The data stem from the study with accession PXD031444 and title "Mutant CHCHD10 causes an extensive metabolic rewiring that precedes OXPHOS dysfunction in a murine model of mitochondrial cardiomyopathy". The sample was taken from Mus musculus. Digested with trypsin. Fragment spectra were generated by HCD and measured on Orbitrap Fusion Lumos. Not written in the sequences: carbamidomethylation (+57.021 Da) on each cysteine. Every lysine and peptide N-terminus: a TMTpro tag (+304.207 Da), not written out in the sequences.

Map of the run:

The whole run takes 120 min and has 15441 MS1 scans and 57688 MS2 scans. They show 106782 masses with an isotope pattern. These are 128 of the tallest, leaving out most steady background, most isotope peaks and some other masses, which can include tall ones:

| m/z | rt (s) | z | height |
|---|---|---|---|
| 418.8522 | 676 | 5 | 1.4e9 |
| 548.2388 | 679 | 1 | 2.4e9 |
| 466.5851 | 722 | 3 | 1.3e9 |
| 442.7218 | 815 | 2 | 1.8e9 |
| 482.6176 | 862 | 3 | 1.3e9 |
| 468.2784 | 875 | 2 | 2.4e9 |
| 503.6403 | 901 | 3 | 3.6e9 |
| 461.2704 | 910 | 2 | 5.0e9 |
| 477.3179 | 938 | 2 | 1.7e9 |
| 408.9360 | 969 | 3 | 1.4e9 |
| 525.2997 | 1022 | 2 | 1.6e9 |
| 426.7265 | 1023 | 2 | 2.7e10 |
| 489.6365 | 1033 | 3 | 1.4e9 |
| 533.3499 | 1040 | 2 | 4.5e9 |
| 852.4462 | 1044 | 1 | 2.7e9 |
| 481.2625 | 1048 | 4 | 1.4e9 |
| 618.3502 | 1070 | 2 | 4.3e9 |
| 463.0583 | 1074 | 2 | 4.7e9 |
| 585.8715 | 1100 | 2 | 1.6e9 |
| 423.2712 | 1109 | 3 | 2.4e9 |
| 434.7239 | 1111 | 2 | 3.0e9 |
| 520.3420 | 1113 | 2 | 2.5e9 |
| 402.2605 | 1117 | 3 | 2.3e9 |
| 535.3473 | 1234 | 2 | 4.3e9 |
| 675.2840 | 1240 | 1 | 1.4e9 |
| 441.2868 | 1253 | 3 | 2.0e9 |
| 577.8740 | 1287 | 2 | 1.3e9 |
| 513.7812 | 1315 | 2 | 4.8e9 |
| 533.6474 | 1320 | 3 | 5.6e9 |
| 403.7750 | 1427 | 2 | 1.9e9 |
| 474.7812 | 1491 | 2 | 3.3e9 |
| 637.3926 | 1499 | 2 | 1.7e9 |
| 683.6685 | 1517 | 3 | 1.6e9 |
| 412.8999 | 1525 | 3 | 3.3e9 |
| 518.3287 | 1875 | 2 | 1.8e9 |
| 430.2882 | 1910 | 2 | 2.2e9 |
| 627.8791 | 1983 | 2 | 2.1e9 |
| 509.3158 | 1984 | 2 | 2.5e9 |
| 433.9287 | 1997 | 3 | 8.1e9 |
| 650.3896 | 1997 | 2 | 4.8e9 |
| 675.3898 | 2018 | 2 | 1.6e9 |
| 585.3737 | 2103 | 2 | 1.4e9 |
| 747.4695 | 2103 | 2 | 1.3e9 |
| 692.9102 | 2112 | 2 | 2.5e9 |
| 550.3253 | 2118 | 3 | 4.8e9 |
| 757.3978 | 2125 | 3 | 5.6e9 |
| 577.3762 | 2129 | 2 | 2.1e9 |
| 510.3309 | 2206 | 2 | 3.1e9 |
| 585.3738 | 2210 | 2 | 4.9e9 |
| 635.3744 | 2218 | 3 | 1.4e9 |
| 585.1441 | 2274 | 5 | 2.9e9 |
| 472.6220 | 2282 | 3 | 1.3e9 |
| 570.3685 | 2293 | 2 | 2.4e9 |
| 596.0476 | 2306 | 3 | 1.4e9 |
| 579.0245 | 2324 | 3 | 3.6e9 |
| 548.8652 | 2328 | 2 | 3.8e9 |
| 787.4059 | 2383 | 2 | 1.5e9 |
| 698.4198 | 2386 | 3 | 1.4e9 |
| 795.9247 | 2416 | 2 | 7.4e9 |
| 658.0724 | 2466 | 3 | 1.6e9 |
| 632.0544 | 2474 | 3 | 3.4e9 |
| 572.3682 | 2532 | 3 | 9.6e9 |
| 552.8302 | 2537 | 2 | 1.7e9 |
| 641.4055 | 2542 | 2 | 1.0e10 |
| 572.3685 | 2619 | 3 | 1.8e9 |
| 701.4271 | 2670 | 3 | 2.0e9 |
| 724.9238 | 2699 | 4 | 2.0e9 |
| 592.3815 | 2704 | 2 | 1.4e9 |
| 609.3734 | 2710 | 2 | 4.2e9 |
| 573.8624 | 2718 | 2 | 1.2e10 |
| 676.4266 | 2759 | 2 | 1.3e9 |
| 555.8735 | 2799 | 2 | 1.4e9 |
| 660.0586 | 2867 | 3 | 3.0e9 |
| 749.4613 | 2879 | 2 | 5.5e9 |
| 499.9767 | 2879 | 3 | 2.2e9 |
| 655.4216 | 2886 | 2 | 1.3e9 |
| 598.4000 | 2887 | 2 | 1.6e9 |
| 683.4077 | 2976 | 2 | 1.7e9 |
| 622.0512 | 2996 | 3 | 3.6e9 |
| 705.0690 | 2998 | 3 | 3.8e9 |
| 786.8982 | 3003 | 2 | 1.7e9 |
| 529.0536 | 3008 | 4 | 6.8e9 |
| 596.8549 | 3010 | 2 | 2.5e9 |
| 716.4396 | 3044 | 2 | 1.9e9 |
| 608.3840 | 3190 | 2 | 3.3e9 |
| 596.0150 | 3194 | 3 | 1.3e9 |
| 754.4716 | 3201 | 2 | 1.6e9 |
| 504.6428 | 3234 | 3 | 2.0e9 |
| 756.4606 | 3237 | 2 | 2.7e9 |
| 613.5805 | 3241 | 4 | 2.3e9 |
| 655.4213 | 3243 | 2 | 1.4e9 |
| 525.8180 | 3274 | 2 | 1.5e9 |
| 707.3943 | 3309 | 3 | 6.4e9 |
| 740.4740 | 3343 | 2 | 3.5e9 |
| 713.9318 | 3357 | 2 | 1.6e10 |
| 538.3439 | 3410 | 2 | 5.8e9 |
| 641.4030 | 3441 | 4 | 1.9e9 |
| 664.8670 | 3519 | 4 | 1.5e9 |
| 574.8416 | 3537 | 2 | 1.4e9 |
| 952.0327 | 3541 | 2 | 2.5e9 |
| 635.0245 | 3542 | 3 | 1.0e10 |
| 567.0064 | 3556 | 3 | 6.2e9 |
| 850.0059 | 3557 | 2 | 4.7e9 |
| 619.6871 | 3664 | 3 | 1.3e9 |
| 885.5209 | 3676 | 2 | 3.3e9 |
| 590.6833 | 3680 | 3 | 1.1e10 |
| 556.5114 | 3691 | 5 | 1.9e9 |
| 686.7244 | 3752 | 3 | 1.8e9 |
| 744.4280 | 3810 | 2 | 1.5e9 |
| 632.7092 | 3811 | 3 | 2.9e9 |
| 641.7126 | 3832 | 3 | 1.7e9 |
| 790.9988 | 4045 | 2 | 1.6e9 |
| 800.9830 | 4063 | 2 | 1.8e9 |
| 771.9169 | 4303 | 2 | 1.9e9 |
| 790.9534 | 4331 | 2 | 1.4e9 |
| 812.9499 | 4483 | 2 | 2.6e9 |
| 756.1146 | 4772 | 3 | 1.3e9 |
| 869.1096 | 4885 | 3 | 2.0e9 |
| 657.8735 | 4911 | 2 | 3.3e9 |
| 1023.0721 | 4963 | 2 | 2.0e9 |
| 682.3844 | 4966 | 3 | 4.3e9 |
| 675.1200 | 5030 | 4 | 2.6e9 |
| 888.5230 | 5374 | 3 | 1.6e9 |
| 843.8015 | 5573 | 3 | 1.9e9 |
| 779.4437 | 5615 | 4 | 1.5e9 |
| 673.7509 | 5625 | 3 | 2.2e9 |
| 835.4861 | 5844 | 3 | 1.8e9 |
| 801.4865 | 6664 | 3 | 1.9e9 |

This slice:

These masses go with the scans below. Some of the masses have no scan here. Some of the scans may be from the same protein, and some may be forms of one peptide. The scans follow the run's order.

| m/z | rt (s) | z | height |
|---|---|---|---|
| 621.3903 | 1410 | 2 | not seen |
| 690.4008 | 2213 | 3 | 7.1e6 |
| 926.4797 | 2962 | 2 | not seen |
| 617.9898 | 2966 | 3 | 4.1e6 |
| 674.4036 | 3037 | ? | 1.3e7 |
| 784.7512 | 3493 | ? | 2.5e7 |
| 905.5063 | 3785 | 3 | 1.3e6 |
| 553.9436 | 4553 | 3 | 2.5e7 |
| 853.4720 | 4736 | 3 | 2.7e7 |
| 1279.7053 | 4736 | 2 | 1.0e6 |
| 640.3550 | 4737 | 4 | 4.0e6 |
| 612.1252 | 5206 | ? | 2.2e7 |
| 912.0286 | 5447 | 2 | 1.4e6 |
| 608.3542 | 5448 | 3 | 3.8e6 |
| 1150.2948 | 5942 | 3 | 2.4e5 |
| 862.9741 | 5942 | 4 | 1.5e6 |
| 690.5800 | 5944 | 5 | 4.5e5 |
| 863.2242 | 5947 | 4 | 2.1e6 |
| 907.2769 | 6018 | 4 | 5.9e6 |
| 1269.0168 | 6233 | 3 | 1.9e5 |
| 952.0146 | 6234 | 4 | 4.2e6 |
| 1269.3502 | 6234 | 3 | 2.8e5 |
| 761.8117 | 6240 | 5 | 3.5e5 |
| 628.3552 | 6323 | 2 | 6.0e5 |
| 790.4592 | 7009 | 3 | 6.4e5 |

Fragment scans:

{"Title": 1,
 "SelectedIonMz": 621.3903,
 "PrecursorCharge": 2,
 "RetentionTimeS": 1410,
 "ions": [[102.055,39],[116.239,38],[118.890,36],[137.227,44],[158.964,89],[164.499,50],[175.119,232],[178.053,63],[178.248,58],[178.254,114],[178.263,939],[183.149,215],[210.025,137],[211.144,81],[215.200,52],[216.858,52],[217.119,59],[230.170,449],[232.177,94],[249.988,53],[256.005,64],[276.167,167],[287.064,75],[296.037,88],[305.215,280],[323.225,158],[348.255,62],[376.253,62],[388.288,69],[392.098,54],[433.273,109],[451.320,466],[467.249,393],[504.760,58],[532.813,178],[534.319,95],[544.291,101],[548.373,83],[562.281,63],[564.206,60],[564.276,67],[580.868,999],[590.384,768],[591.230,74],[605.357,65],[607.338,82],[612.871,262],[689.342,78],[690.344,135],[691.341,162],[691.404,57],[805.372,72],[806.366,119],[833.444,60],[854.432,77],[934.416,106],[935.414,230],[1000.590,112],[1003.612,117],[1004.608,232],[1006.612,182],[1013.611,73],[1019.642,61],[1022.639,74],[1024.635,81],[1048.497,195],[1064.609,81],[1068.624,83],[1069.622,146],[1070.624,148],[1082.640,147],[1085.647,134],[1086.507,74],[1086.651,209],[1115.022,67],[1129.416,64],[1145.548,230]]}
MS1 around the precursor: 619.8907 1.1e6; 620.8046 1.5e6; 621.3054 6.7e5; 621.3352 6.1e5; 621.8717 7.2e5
Potential peptides: no confident match

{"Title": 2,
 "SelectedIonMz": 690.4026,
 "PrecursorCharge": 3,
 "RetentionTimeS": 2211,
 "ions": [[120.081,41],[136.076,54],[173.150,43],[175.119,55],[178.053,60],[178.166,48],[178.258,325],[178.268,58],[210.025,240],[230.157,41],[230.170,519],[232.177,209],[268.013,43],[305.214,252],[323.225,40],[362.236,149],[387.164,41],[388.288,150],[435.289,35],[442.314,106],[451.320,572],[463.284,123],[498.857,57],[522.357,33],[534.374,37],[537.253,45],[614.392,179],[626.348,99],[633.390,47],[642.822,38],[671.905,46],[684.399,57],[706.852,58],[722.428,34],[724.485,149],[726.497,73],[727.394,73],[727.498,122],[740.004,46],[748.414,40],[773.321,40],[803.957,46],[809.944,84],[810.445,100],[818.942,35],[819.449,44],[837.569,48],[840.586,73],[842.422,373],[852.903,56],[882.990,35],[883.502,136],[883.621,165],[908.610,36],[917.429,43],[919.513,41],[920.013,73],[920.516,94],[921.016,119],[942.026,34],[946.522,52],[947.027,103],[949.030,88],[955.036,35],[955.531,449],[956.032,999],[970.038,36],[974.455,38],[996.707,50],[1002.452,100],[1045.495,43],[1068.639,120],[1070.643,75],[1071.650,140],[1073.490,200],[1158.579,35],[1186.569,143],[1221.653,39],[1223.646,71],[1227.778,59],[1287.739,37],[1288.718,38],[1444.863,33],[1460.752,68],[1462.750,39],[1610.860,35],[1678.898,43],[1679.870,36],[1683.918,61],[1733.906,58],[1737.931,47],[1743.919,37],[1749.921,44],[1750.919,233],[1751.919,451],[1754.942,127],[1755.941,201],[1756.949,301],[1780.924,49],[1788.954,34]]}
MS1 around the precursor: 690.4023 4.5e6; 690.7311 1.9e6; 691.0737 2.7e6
Potential peptides:
  GTYTDCAIKK, 99%
Source protein: Collagen alpha-1(VI) chain (Col6a1, Q04857)
Interpreted peaks:
  136.08 immonium Y
  305.21 cleaved tag
  362.24 b1
  435.29 a2
  442.31 y2++
  451.32 y1
  463.28 b2
  498.86 y3++
  534.37 y4++
  614.39 y5++
  626.35 b3
  671.91 y6++
  684.40 p-H2O+++
  722.43 y7++
  727.39 b4
  803.96 y8++
  809.94 b9++
  810.45 b9++ isotope
  842.42 b5
  883.62 y2
  974.46 a6
  996.71 y3
  1002.45 b6
  1045.50 a7
  1073.49 b7
  1158.58 a8
  1186.57 b8
  1227.78 y5

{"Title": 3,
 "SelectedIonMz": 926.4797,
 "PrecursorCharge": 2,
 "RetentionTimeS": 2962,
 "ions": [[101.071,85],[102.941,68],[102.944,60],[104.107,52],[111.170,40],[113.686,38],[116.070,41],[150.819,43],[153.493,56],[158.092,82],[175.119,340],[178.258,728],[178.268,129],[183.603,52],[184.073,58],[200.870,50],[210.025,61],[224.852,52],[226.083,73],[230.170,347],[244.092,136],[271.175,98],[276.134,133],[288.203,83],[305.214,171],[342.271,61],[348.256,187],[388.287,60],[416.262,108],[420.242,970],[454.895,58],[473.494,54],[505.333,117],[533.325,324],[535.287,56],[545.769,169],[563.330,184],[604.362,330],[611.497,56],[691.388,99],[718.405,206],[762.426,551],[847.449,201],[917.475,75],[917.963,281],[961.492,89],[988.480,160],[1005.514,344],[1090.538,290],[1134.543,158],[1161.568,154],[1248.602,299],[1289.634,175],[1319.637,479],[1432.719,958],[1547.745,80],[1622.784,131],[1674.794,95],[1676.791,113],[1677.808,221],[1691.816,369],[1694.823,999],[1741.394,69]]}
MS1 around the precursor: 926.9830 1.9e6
Potential peptides:
  DIANENEAQFQIR, 99%
Source protein: AP-1 complex subunit beta-1 (Ap1b1, O35643)
Interpreted peaks:
  101.07 immonium Q
  158.09 y1-NH3
  175.12 y1
  226.08 int NE-H2O
  244.09 int NE
  271.18 y2-NH3
  276.13 int QF
  288.20 y2
  305.21 cleaved tag
  416.26 y3
  420.24 b1
  505.33 a2
  533.33 b2
  563.33 y4
  604.36 b3
  691.39 y5
  718.41 b4
  762.43 y6
  847.45 b5
  917.48 p-H2O++
  917.96 p-NH3++
  961.49 b6
  988.48 y8-NH3
  1005.51 y8
  1090.54 b7
  1161.57 b8
  1248.60 y10
  1289.63 b9
  1319.64 y11
  1432.72 y12
  1547.75 b11-NH3

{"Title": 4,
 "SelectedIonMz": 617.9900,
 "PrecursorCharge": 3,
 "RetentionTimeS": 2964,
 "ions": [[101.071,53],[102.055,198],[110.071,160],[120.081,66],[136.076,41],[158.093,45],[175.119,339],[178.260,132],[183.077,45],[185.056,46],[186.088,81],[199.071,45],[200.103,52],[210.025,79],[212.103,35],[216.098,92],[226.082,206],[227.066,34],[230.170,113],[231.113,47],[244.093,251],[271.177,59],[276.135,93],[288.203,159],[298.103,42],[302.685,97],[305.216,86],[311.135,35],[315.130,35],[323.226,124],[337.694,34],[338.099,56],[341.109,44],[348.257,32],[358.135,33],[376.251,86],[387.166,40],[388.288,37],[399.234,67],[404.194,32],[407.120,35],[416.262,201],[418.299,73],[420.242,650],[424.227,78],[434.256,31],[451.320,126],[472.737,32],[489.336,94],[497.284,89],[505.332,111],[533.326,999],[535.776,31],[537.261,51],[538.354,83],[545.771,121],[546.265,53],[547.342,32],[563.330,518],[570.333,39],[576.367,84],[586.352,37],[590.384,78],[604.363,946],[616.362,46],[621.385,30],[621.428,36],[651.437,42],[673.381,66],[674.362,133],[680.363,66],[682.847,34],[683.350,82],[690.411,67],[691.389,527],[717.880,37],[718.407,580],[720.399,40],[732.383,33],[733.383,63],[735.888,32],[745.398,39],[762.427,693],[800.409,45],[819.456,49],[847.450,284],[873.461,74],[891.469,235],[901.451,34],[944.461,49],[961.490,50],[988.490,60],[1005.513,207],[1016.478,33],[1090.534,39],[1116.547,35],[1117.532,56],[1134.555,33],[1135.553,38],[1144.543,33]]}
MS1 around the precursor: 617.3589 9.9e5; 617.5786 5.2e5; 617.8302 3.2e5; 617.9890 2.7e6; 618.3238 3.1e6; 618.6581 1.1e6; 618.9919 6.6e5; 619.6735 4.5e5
The same neutral mass as scan 3, in a different charge state and at about the same time. The peaks in common include scan 3's b7, y1, y2, y3, y4, y5, y6 and y8.
Potential peptides:
  DIANENEAQFQIR, 99%
Source protein: AP-1 complex subunit beta-1 (Ap1b1, O35643)
Interpreted peaks:
  101.07 immonium Q
  102.06 immonium E
  120.08 immonium F
  158.09 y1-NH3
  175.12 y1
  186.09 int AN
  200.10 int AQ
  216.10 int NE-CO
  226.08 int NE-H2O
  244.09 int NE
  271.18 y2-NH3
  276.14 int QF
  288.20 y2
  305.22 cleaved tag
  315.13 int ANE
  358.14 int NEN
  399.23 y3-NH3
  404.19 int QFQ
  416.26 y3
  420.24 b1
  505.33 a2
  533.33 b2
  563.33 y4
  576.37 a3
  586.35 b3-H2O
  604.36 b3
  674.36 y5-NH3
  690.41 a4
  691.39 y5
  718.41 b4
  745.40 y6-NH3
  762.43 y6
  819.46 a5
  847.45 b5
  873.46 y7-H2O
  891.47 y7
  944.46 b6-NH3
  961.49 b6
  988.49 y8-NH3
  1005.51 y8
  1090.53 b7
  1116.55 y9-H2O
  1117.53 y9-NH3
  1134.56 y9
  1135.55 y9 isotope
  1144.54 b8-NH3

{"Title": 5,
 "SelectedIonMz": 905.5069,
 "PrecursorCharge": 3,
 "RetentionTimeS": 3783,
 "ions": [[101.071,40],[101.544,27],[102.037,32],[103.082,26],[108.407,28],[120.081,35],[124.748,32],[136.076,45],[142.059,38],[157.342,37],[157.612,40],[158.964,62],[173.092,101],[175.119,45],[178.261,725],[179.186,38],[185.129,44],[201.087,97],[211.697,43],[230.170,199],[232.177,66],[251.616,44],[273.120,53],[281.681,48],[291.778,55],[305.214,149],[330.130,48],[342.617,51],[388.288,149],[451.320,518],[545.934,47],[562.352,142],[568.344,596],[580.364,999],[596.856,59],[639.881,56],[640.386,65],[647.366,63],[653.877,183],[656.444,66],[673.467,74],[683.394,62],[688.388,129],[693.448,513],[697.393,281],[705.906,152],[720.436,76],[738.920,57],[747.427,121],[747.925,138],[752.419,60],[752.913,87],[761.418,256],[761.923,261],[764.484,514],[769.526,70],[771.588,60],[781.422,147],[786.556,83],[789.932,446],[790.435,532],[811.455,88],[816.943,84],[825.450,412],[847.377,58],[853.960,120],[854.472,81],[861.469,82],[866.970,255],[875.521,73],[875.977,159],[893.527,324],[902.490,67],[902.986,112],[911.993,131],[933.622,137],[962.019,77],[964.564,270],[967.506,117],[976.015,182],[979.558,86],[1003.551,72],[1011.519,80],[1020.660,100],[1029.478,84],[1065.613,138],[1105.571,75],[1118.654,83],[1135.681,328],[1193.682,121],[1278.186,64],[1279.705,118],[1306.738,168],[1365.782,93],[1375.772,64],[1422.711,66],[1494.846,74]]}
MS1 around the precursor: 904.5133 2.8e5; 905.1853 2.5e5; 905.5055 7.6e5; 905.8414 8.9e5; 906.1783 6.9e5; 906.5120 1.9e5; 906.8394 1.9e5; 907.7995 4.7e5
Potential peptides:
  RVLLFSDGNSQGATAEAIEK, 99%
Source protein: Collagen alpha-1(VI) chain (Col6a1, Q04857)
Interpreted peaks:
  101.07 immonium Q
  120.08 immonium F
  173.09 int AT
  185.13 int AI
  201.09 int AE
  273.12 int SQG
  281.68 y2-H2O++
  305.21 cleaved tag
  451.32 y1
  562.35 y2-H2O
  568.34 b7++
  580.36 y2
  596.86 b8++
  653.88 b9++
  656.44 b3-NH3
  673.47 b3
  688.39 b10-H2O++
  693.45 y3
  697.39 b10++
  752.42 b11-H2O++
  752.91 b11-NH3++
  761.42 b11++
  761.92 b11++ isotope
  764.48 y4
  769.53 b4-NH3
  781.42 b12-NH3++
  786.56 b4
  789.93 b12++
  790.44 b12++ isotope
  816.94 b13-NH3++
  825.45 b13++
  866.97 b14-H2O++
  875.52 y5-H2O
  875.98 b14++
  893.53 y5
  902.49 b15-H2O++
  902.99 b15-NH3++
  933.62 b5
  964.56 y6
  967.51 b16-NH3++
  976.02 b16++
  1020.66 b6
  1065.61 y7
  1118.65 b7-NH3
  1135.68 b7
  1193.68 y9
  1306.74 b9
  1375.77 b10-H2O

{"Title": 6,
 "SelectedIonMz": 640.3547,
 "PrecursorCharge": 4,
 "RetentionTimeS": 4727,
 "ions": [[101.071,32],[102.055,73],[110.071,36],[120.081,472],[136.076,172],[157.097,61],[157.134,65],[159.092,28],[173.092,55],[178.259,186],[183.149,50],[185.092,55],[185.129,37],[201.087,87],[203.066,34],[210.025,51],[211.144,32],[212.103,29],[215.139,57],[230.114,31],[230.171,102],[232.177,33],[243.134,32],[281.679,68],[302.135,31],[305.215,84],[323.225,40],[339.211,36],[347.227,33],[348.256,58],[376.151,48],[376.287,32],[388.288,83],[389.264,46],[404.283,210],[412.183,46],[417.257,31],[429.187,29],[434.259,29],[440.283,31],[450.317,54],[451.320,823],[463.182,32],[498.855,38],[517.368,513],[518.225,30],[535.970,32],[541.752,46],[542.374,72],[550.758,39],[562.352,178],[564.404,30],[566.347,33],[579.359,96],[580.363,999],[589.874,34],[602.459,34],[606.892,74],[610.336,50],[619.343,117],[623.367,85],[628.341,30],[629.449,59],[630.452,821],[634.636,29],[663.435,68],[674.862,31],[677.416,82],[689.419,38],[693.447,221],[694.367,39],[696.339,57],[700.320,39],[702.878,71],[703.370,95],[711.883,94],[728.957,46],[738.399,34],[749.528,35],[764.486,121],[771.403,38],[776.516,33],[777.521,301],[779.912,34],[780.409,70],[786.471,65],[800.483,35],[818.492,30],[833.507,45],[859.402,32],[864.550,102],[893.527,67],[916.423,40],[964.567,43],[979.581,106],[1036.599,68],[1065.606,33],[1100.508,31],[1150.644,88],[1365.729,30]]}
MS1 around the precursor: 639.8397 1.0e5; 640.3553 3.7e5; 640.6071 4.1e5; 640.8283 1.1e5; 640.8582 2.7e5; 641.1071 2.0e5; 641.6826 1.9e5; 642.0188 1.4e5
Compared with scan 5, this peptide measures about 156.11 Da lighter. Shared peaks include scan 5's y1, y2, y3, y4, y5, y6 and y7. Moved by the same mass: scan 5's b3 to 517.37 (b2 here), b4 to 630.45 (b3 here), b5 to 777.52 (b4 here), b6 to 864.55 (b5 here), b7 to 979.58 (b6 here).
Potential peptides:
  VLLFSDGNSQGATAEAIEK, 99%
Source protein: Collagen alpha-1(VI) chain (Col6a1, Q04857)
Interpreted peaks:
  101.07 immonium Q
  102.06 immonium E
  120.08 immonium F
  157.13 int AI-CO
  173.09 int AT
  185.13 int AI
  201.09 int AE
  203.07 int SD
  212.10 int GAT-H2O
  215.14 int IE-CO
  230.11 int GAT
  243.13 int IE
  281.68 y2-H2O++
  302.14 int TAE
  305.22 cleaved tag
  347.23 y3++
  376.29 a1
  404.28 b1
  451.32 y1
  517.37 b2
  562.35 y2-H2O
  580.36 y2
  602.46 a3
  630.45 b3
  693.45 y3
  749.53 a4
  764.49 y4
  777.52 b4
  864.55 b5
  893.53 y5
  964.57 y6
  979.58 b6
  1036.60 b7
  1065.61 y7
  1150.64 b8
  1365.73 b10

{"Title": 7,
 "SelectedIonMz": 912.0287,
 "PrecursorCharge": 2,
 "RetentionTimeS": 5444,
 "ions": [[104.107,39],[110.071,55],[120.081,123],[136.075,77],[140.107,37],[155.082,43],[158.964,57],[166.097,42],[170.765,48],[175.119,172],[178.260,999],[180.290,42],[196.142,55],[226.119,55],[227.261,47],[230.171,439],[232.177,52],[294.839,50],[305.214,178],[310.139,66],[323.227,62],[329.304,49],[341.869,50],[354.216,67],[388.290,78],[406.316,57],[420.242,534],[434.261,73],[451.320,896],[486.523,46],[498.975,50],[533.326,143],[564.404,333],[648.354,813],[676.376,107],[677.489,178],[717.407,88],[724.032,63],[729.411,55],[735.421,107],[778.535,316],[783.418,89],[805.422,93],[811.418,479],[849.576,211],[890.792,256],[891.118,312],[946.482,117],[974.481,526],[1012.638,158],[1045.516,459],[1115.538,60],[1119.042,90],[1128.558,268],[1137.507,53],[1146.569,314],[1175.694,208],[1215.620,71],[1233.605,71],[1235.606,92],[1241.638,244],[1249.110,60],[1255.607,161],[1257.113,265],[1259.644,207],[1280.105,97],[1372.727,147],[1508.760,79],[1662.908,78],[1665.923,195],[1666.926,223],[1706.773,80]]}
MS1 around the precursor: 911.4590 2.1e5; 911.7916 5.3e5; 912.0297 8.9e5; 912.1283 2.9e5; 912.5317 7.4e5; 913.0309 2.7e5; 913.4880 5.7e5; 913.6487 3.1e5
Potential peptides:
  DLDYYATLLK, 99%
Source protein: AP-1 complex subunit beta-1 (Ap1b1, O35643)
Interpreted peaks:
  136.08 immonium Y
  305.21 cleaved tag
  420.24 b1
  451.32 y1
  533.33 b2
  564.40 y2
  648.35 b3
  677.49 y3
  778.54 y4
  783.42 a4
  811.42 b4
  849.58 y5
  946.48 a5
  974.48 b5
  1012.64 y6
  1045.52 b6
  1128.56 b7-H2O
  1146.57 b7
  1175.69 y7
  1241.64 b8-H2O
  1259.64 b8
  1372.73 b9

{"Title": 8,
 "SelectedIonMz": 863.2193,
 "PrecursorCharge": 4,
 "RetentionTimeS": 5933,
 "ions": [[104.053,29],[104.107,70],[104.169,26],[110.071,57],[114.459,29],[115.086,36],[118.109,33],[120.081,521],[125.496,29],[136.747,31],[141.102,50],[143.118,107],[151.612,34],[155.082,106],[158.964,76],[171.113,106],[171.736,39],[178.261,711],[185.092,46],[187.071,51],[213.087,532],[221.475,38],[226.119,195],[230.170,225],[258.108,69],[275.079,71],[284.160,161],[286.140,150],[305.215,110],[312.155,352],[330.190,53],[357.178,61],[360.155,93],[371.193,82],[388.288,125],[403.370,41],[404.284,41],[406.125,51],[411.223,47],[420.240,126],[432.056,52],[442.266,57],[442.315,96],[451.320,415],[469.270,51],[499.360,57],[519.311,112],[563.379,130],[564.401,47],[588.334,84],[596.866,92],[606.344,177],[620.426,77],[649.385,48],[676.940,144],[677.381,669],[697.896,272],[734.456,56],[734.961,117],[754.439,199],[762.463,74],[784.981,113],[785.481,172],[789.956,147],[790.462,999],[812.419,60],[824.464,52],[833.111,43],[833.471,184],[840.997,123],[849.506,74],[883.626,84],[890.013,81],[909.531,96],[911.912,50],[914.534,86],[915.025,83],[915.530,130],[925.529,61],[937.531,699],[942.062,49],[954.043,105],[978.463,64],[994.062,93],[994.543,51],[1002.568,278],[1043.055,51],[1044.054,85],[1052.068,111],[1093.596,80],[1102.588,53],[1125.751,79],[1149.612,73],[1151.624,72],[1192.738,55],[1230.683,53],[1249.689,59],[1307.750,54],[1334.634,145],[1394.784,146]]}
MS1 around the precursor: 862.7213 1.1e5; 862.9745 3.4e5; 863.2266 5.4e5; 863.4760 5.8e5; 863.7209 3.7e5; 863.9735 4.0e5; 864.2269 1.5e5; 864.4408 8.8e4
Potential peptides:
  DVSALFPDVVN(+0.98)CMQTDNLELKK, 65%
  DVSALFPDVVNCMQ(+0.98)TDNLELKK, 25%
  DVSALFPDVVNCMQTDNLELKK as its M+1 isotope, 5%
Source protein: AP-1 complex subunit beta-1 (Ap1b1, O35643)
Interpreted peaks for the leading candidate:
  104.05 immonium M
  120.08 immonium F
  305.22 cleaved tag
  312.16 int PDV
  357.18 int NLE
  360.16 int FPD
  411.22 int PDVV
  420.24 b1
  442.32 y2++
  451.32 y1
  519.31 b2
  563.38 y4++
  588.33 b3-H2O
  606.34 b3
  649.39 a4
  676.94 y6++
  677.38 b4
  734.46 y7++
  784.98 y8++
  785.48 y8++ isotope
  790.46 b5
  883.63 y2
  914.53 y10++
  937.53 b6
  994.54 y11++
  1043.06 y12-H2O++
  1052.07 y12++
  1125.75 y4
  1149.61 b8
  1230.68 b9-H2O

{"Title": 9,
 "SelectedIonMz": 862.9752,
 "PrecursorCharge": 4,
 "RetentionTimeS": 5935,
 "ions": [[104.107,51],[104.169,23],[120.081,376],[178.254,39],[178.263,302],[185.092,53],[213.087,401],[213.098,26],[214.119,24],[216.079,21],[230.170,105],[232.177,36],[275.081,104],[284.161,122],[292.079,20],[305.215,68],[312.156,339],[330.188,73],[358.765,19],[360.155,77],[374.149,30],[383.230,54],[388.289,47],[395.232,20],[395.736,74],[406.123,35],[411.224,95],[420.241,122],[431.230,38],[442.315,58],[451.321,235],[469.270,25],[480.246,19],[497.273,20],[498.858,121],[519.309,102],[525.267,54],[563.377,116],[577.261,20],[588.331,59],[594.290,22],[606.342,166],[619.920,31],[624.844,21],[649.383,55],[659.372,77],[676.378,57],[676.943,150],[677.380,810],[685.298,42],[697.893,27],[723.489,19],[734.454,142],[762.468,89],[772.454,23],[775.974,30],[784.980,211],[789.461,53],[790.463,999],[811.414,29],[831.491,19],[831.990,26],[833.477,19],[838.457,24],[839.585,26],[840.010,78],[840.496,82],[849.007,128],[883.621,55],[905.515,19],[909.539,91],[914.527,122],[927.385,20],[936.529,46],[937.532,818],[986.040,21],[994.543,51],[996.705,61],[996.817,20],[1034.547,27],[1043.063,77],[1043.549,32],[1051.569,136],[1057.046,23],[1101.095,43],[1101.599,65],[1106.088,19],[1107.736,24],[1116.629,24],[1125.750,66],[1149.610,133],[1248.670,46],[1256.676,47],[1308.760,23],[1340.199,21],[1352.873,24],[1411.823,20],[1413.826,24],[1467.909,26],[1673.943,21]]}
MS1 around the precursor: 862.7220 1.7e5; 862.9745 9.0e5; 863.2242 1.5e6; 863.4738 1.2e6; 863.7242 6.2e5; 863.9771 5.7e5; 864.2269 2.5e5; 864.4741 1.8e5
Potential peptides:
  DVSALFPDVVNCMQTDNLELKK, 99%
Source protein: AP-1 complex subunit beta-1 (Ap1b1, O35643)
Interpreted peaks:
  120.08 immonium F
  185.09 int PD-CO
  213.09 int PD
  214.12 int VN
  275.08 int NC
  292.08 int CM
  305.22 cleaved tag
  312.16 int PDV
  360.16 int FPD
  374.15 int VNC
  406.12 int NCM
  411.22 int PDVV
  420.24 b1
  442.32 y2++
  451.32 y1
  498.86 y3++
  519.31 b2
  525.27 int PDVVN
  563.38 y4++
  588.33 b3-H2O
  606.34 b3
  619.92 y5++
  649.38 a4
  659.37 b4-H2O
  676.94 y6++
  677.38 b4
  685.30 int PDVVNC
  734.45 y7++
  762.47 a5
  772.45 b5-H2O
  775.97 y8-H2O++
  784.98 y8++
  790.46 b5
  840.01 y9-H2O++
  840.50 y9-NH3++
  849.01 y9++
  883.62 y2
  905.52 y10-H2O++
  909.54 a6
  914.53 y10++
  937.53 b6
  994.54 y11++
  996.71 y3
  1051.57 y12++
  1101.10 y13++
  1101.60 y13++ isotope
  1107.74 y4-H2O
  1125.75 y4
  1149.61 b8
  1248.67 b9
  1256.68 y16++
  1352.87 y6
  1467.91 y7

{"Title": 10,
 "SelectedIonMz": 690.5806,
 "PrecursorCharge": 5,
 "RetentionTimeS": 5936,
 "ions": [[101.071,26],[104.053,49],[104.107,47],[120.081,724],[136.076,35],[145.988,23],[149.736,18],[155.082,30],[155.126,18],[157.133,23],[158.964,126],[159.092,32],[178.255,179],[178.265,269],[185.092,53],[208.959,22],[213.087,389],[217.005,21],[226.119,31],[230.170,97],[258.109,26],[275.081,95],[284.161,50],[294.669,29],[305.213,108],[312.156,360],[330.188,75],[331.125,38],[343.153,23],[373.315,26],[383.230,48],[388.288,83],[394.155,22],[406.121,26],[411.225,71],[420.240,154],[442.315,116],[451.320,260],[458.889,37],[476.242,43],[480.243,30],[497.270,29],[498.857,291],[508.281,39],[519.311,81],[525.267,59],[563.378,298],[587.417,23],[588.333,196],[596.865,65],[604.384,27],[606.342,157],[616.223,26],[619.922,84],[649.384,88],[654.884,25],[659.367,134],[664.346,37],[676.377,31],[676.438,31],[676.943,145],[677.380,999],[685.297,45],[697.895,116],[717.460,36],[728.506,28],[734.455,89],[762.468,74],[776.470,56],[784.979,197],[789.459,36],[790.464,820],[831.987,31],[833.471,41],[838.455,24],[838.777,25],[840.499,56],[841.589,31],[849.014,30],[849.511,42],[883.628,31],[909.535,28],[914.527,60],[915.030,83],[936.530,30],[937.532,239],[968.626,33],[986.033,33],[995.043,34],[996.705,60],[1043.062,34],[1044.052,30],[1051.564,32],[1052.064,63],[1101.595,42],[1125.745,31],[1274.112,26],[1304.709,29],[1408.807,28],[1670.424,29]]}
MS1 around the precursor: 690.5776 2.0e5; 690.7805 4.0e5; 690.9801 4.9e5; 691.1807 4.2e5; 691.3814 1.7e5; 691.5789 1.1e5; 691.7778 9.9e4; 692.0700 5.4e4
The same neutral mass as scan 9, in a different charge state and at about the same time. Recurring here: scan 9's y4++, y5++, y6++, y7++, y8++, y9++, y10++ and y12++.
Potential peptides:
  DVSALFPDVVNCMQTDNLELKK, 99%
Source protein: AP-1 complex subunit beta-1 (Ap1b1, O35643)
Interpreted peaks:
  101.07 immonium Q
  104.05 immonium M
  120.08 immonium F
  185.09 int PD-CO
  213.09 int PD
  275.08 int NC
  305.21 cleaved tag
  312.16 int PDV
  331.13 int TDN
  406.12 int NCM
  411.23 int PDVV
  420.24 b1
  442.32 y2++
  451.32 y1
  498.86 y3++
  519.31 b2
  525.27 int PDVVN
  563.38 y4++
  588.33 b3-H2O
  606.34 b3
  619.92 y5++
  649.38 a4
  659.37 b4-H2O
  676.94 y6++
  677.38 b4
  685.30 int PDVVNC
  734.46 y7++
  762.47 a5
  776.47 y8-NH3++
  784.98 y8++
  790.46 b5
  840.50 y9-NH3++
  849.01 y9++
  849.51 y9++ isotope
  883.63 y2
  909.54 a6
  914.53 y10++
  915.03 y10++ isotope
  937.53 b6
  986.03 y11-NH3++
  996.71 y3
  1043.06 y12-NH3++
  1051.56 y12++
  1052.06 y12++ isotope
  1125.75 y4

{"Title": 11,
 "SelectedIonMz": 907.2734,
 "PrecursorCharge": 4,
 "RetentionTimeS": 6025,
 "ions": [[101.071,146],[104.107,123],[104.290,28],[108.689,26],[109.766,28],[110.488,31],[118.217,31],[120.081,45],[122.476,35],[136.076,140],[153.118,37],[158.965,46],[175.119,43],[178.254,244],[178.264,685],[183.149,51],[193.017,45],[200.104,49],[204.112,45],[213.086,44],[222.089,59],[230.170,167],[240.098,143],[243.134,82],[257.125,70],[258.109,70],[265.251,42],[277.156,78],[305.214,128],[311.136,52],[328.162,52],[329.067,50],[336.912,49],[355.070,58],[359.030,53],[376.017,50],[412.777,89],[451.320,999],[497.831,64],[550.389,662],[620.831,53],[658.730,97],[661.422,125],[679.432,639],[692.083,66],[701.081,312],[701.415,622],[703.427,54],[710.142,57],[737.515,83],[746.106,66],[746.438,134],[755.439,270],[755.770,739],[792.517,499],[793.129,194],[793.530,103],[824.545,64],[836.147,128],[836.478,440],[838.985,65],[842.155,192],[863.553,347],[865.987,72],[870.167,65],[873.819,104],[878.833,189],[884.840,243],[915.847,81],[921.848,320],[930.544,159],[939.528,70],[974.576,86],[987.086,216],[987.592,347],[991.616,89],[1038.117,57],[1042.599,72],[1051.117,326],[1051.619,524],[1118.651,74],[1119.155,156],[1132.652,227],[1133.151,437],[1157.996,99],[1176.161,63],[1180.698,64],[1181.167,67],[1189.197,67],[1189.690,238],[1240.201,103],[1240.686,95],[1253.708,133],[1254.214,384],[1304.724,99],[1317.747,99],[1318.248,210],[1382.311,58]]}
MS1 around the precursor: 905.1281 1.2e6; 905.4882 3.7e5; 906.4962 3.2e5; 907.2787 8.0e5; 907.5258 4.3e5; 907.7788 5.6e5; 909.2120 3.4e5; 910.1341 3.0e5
Potential peptides:
  KSPTGPLDRDALLQ(+0.98)YLEQQALEVK, 70%
  KSPTGPLDRDALLQYLEQ(+0.98)QALEVK, 5%
These differ only in where the modification sits.
Source protein: Tropomodulin-4 (Tmod4, Q9JLH8), if the peptide is right
Interpreted peaks for the leading candidate:
  101.07 immonium Q
  136.08 immonium Y
  200.10 int QA
  240.10 int EQ-H2O
  243.13 int LQ(+0.98)
  257.13 int QQ
  258.11 int EQ
  277.16 int YL
  305.21 cleaved tag
  328.16 int QQA
  412.78 b2++
  451.32 y1
  550.39 y2
  661.42 y3-H2O
  679.43 y3
  701.42 b14+++
  737.52 b1
  755.77 b15+++
  792.52 y4
  824.55 b2
  836.48 b17+++
  863.55 y5
  921.85 b19+++
  930.54 b12++
  974.58 y6-NH3
  987.09 b13++
  987.59 b13++ isotope
  991.62 y6
  1042.60 b14-H2O++
  1051.62 b14++
  1133.15 b15++
  1180.70 b16-H2O++
  1181.17 b16-NH3++
  1189.69 b16++
  1254.21 b17++
  1318.25 b18++

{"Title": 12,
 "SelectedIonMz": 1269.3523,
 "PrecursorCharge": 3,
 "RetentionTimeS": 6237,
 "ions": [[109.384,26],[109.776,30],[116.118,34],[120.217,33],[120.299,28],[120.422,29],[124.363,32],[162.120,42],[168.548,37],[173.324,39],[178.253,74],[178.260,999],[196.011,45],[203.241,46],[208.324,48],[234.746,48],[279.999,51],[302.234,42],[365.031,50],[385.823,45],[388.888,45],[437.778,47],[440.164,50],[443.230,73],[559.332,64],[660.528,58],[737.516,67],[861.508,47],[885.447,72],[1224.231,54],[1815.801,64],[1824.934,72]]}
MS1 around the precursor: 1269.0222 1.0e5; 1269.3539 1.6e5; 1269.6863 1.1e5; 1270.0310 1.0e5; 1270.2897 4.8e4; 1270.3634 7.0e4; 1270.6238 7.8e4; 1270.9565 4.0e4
Potential peptides:
  KPTETQELVQQVLSLATQDSDNPDLRDR as its M+1 isotope, 60%
Source protein: AP-1 complex subunit beta-1 (Ap1b1, O35643), if the peptide is right
Interpreted peaks:
  443.23 y7++
  559.33 y4
  737.52 b1
  885.45 y7

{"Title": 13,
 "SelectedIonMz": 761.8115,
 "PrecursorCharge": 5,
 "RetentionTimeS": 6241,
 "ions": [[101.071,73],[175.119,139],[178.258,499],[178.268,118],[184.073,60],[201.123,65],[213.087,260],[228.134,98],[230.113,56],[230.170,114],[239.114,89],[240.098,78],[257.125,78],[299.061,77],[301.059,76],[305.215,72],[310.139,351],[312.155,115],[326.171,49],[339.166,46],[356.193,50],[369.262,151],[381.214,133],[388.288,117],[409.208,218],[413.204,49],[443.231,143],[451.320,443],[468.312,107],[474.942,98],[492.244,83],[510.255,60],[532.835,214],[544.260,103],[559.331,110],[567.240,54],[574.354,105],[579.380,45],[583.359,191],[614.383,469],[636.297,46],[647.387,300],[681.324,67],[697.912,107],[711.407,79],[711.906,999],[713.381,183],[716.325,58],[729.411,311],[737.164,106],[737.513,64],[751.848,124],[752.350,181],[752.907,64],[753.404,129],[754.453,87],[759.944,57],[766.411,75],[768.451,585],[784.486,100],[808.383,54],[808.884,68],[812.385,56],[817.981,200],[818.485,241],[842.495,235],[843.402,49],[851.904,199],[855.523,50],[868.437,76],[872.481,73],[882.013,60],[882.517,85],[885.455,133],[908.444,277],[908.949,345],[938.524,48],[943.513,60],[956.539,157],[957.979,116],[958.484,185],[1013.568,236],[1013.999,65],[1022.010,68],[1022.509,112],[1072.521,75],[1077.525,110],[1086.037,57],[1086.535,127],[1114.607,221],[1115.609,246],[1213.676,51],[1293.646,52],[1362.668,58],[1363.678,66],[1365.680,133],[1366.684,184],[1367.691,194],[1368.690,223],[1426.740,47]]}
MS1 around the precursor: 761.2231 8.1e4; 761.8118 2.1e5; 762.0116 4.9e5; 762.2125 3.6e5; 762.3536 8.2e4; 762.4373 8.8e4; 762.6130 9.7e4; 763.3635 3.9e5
Potential peptides:
  KPTETQELVQQVLSLATQDSDNPDLRDR, 99%
Source protein: AP-1 complex subunit beta-1 (Ap1b1, O35643)
Interpreted peaks:
  101.07 immonium Q
  175.12 y1
  305.22 cleaved tag
  326.17 int PDL
  356.19 int VQQ
  369.26 b1++
  443.23 y7++
  468.31 b3++
  532.84 b4++
  544.26 y9++
  559.33 y4
  574.35 b5-H2O++
  583.36 b5++
  647.39 b6++
  711.91 b7++
  716.33 y12++
  737.51 b1
  751.85 y13++
  752.35 y13++ isotope
  753.40 y6-H2O
  759.94 b8-NH3++
  768.45 b8++
  808.38 y14++
  808.88 y14++ isotope
  817.98 b9++
  818.49 b9++ isotope
  851.90 y15++
  882.01 b10++
  882.52 b10++ isotope
  885.46 y7
  908.44 y16++
  908.95 y16++ isotope
  957.98 y17++
  958.48 y17++ isotope
  1022.01 y18++
  1022.51 y18++ isotope
  1077.53 y19-NH3++
  1086.04 y19++
  1086.54 y19++ isotope
  1362.67 y24-NH3++

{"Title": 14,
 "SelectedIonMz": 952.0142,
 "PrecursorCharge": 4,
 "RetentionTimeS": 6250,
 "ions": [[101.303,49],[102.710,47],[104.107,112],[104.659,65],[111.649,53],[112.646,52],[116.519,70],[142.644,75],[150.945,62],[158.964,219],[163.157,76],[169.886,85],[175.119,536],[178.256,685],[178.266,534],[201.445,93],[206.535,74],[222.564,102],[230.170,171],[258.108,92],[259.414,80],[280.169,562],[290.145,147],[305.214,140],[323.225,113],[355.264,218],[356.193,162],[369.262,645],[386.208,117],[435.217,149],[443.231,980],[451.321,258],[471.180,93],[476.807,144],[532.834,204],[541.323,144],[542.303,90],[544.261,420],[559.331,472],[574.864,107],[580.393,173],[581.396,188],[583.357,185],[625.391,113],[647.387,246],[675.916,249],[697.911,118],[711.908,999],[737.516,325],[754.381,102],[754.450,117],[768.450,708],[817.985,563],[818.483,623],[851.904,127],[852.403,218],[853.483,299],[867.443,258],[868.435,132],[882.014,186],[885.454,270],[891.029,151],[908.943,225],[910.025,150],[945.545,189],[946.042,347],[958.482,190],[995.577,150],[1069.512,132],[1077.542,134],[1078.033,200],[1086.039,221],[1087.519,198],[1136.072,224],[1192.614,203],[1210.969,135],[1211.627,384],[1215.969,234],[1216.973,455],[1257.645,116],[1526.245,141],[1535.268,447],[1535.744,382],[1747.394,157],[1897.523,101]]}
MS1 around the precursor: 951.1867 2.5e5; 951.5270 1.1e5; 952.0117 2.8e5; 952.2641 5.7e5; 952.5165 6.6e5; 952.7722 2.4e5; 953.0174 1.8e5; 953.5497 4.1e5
The same neutral mass as scan 13, at another charge and at about the same time. The peaks in common include that scan's b10++, y1, y4, y7, y7++, y9++, y15++ and y19++.
Potential peptides:
  KPTETQELVQQVLSLATQDSDNPDLRDR, 99%
Source protein: AP-1 complex subunit beta-1 (Ap1b1, O35643)
Interpreted peaks:
  175.12 y1
  258.11 int QE
  280.17 y4++
  290.15 y2
  305.21 cleaved tag
  356.19 int VQQ
  369.26 b1++
  386.21 y6++
  443.23 y7++
  532.83 b4++
  541.32 y4-H2O
  542.30 y4-NH3
  544.26 y9++
  559.33 y4
  583.36 b5++
  647.39 b6++
  711.91 b7++
  737.52 b1
  754.38 y6-NH3
  768.45 b8++
  817.99 b9++
  818.48 b9++ isotope
  851.90 y15++
  852.40 y15++ isotope
  867.44 y7-H2O
  868.44 y7-NH3
  882.01 b10++
  885.45 y7
  946.04 b11++
  995.58 b12++
  1069.51 y9-H2O
  1086.04 y19++
  1087.52 y9
  1210.97 b27+++
  1526.25 y27-NH3++

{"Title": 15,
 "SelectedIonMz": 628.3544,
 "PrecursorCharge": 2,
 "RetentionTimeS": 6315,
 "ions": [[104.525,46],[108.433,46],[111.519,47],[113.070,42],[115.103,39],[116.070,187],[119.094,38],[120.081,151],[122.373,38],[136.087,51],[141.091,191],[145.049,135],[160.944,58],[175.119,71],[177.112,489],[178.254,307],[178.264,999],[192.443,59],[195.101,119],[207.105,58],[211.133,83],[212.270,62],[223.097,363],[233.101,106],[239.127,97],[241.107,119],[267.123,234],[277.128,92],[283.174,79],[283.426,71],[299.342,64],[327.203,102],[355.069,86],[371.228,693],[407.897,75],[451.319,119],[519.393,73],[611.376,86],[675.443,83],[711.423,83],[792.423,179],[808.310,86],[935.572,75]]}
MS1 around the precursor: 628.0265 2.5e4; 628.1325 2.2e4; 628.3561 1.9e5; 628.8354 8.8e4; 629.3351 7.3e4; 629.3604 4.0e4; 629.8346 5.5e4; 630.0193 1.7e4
Potential peptides: no peptide assigned

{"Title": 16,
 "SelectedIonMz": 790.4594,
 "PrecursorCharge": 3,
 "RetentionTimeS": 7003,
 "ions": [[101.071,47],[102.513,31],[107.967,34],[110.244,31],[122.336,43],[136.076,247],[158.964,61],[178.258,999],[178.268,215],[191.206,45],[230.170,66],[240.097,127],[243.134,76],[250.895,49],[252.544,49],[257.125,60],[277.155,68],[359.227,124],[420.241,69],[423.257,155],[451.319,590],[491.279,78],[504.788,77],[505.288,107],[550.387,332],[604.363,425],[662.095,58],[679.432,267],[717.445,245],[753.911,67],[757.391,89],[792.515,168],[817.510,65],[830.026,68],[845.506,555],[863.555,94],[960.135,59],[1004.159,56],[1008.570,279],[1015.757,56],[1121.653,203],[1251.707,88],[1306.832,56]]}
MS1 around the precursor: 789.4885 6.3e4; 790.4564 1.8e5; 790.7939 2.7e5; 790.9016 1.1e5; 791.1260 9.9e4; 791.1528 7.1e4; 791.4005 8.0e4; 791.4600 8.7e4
Potential peptides:
  DALLQYLEQQALEVK, 99%
Source protein: Tropomodulin-4 (Tmod4, Q9JLH8)
Interpreted peaks:
  101.07 immonium Q
  136.08 immonium Y
  243.13 int LE
  257.13 int QQ
  277.16 int YL
  420.24 b1
  451.32 y1
  491.28 b2
  550.39 y2
  604.36 b3
  679.43 y3
  717.45 b4
  792.52 y4
  817.51 a5
  845.51 b5
  863.56 y5
  1008.57 b6
  1121.65 b7

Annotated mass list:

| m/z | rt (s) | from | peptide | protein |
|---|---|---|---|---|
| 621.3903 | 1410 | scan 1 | unknown | - |
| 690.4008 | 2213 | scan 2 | GTYTDCAIKK | Col6a1 |
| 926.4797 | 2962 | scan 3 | DIANENEAQFQIR | Ap1b1 |
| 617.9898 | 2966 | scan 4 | DIANENEAQFQIR | Ap1b1 |
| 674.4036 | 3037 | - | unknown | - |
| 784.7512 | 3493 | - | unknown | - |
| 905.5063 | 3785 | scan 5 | RVLLFSDGNSQGATAEAIEK | Col6a1 |
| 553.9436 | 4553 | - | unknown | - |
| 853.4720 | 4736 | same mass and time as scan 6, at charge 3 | VLLFSDGNSQGATAEAIEK | Col6a1 |
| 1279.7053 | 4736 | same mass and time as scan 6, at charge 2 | VLLFSDGNSQGATAEAIEK | Col6a1 |
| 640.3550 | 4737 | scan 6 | VLLFSDGNSQGATAEAIEK | Col6a1 |
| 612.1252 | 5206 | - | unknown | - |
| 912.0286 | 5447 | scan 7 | DLDYYATLLK | Ap1b1 |
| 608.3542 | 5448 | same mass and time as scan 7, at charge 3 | DLDYYATLLK | Ap1b1 |
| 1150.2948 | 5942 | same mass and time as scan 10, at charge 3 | DVSALFPDVVNCMQTDNLELKK | Ap1b1 |
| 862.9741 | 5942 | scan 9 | DVSALFPDVVNCMQTDNLELKK | Ap1b1 |
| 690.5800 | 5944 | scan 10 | DVSALFPDVVNCMQTDNLELKK | Ap1b1 |
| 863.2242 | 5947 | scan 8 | DVSALFPDVVN(+0.98)CMQTDNLELKK (modification uncertain) | Ap1b1 |
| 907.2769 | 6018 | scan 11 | KSPTGPLDRDALLQ(+0.98)YLEQQALEVK (uncertain) | Tmod4, if the peptide is right |
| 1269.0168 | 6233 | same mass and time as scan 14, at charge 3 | KPTETQELVQQVLSLATQDSDNPDLRDR | Ap1b1 |
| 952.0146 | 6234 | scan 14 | KPTETQELVQQVLSLATQDSDNPDLRDR | Ap1b1 |
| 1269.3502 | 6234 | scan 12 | KPTETQELVQQVLSLATQDSDNPDLRDR as its M+1 isotope (uncertain) | Ap1b1, if the peptide is right |
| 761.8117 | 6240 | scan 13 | KPTETQELVQQVLSLATQDSDNPDLRDR | Ap1b1 |
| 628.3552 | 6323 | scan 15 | unknown | - |
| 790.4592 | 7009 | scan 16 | DALLQYLEQQALEVK | Tmod4 |

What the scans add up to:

- Scans 2, 5 and 6: 3 peptides of Collagen alpha-1(VI) chain (Col6a1, Q04857). These scans cover residues 125-134 and 935-954 of its 1025 residues.
- Scans 3, 4, 7, 8, 9, 10, 13 and 14: 4 peptides of AP-1 complex subunit beta-1 (Ap1b1, O35643). These scans cover residues 46-67, 273-282, 495-522 and 849-861 of its 943 residues. Scan 12 may belong here too.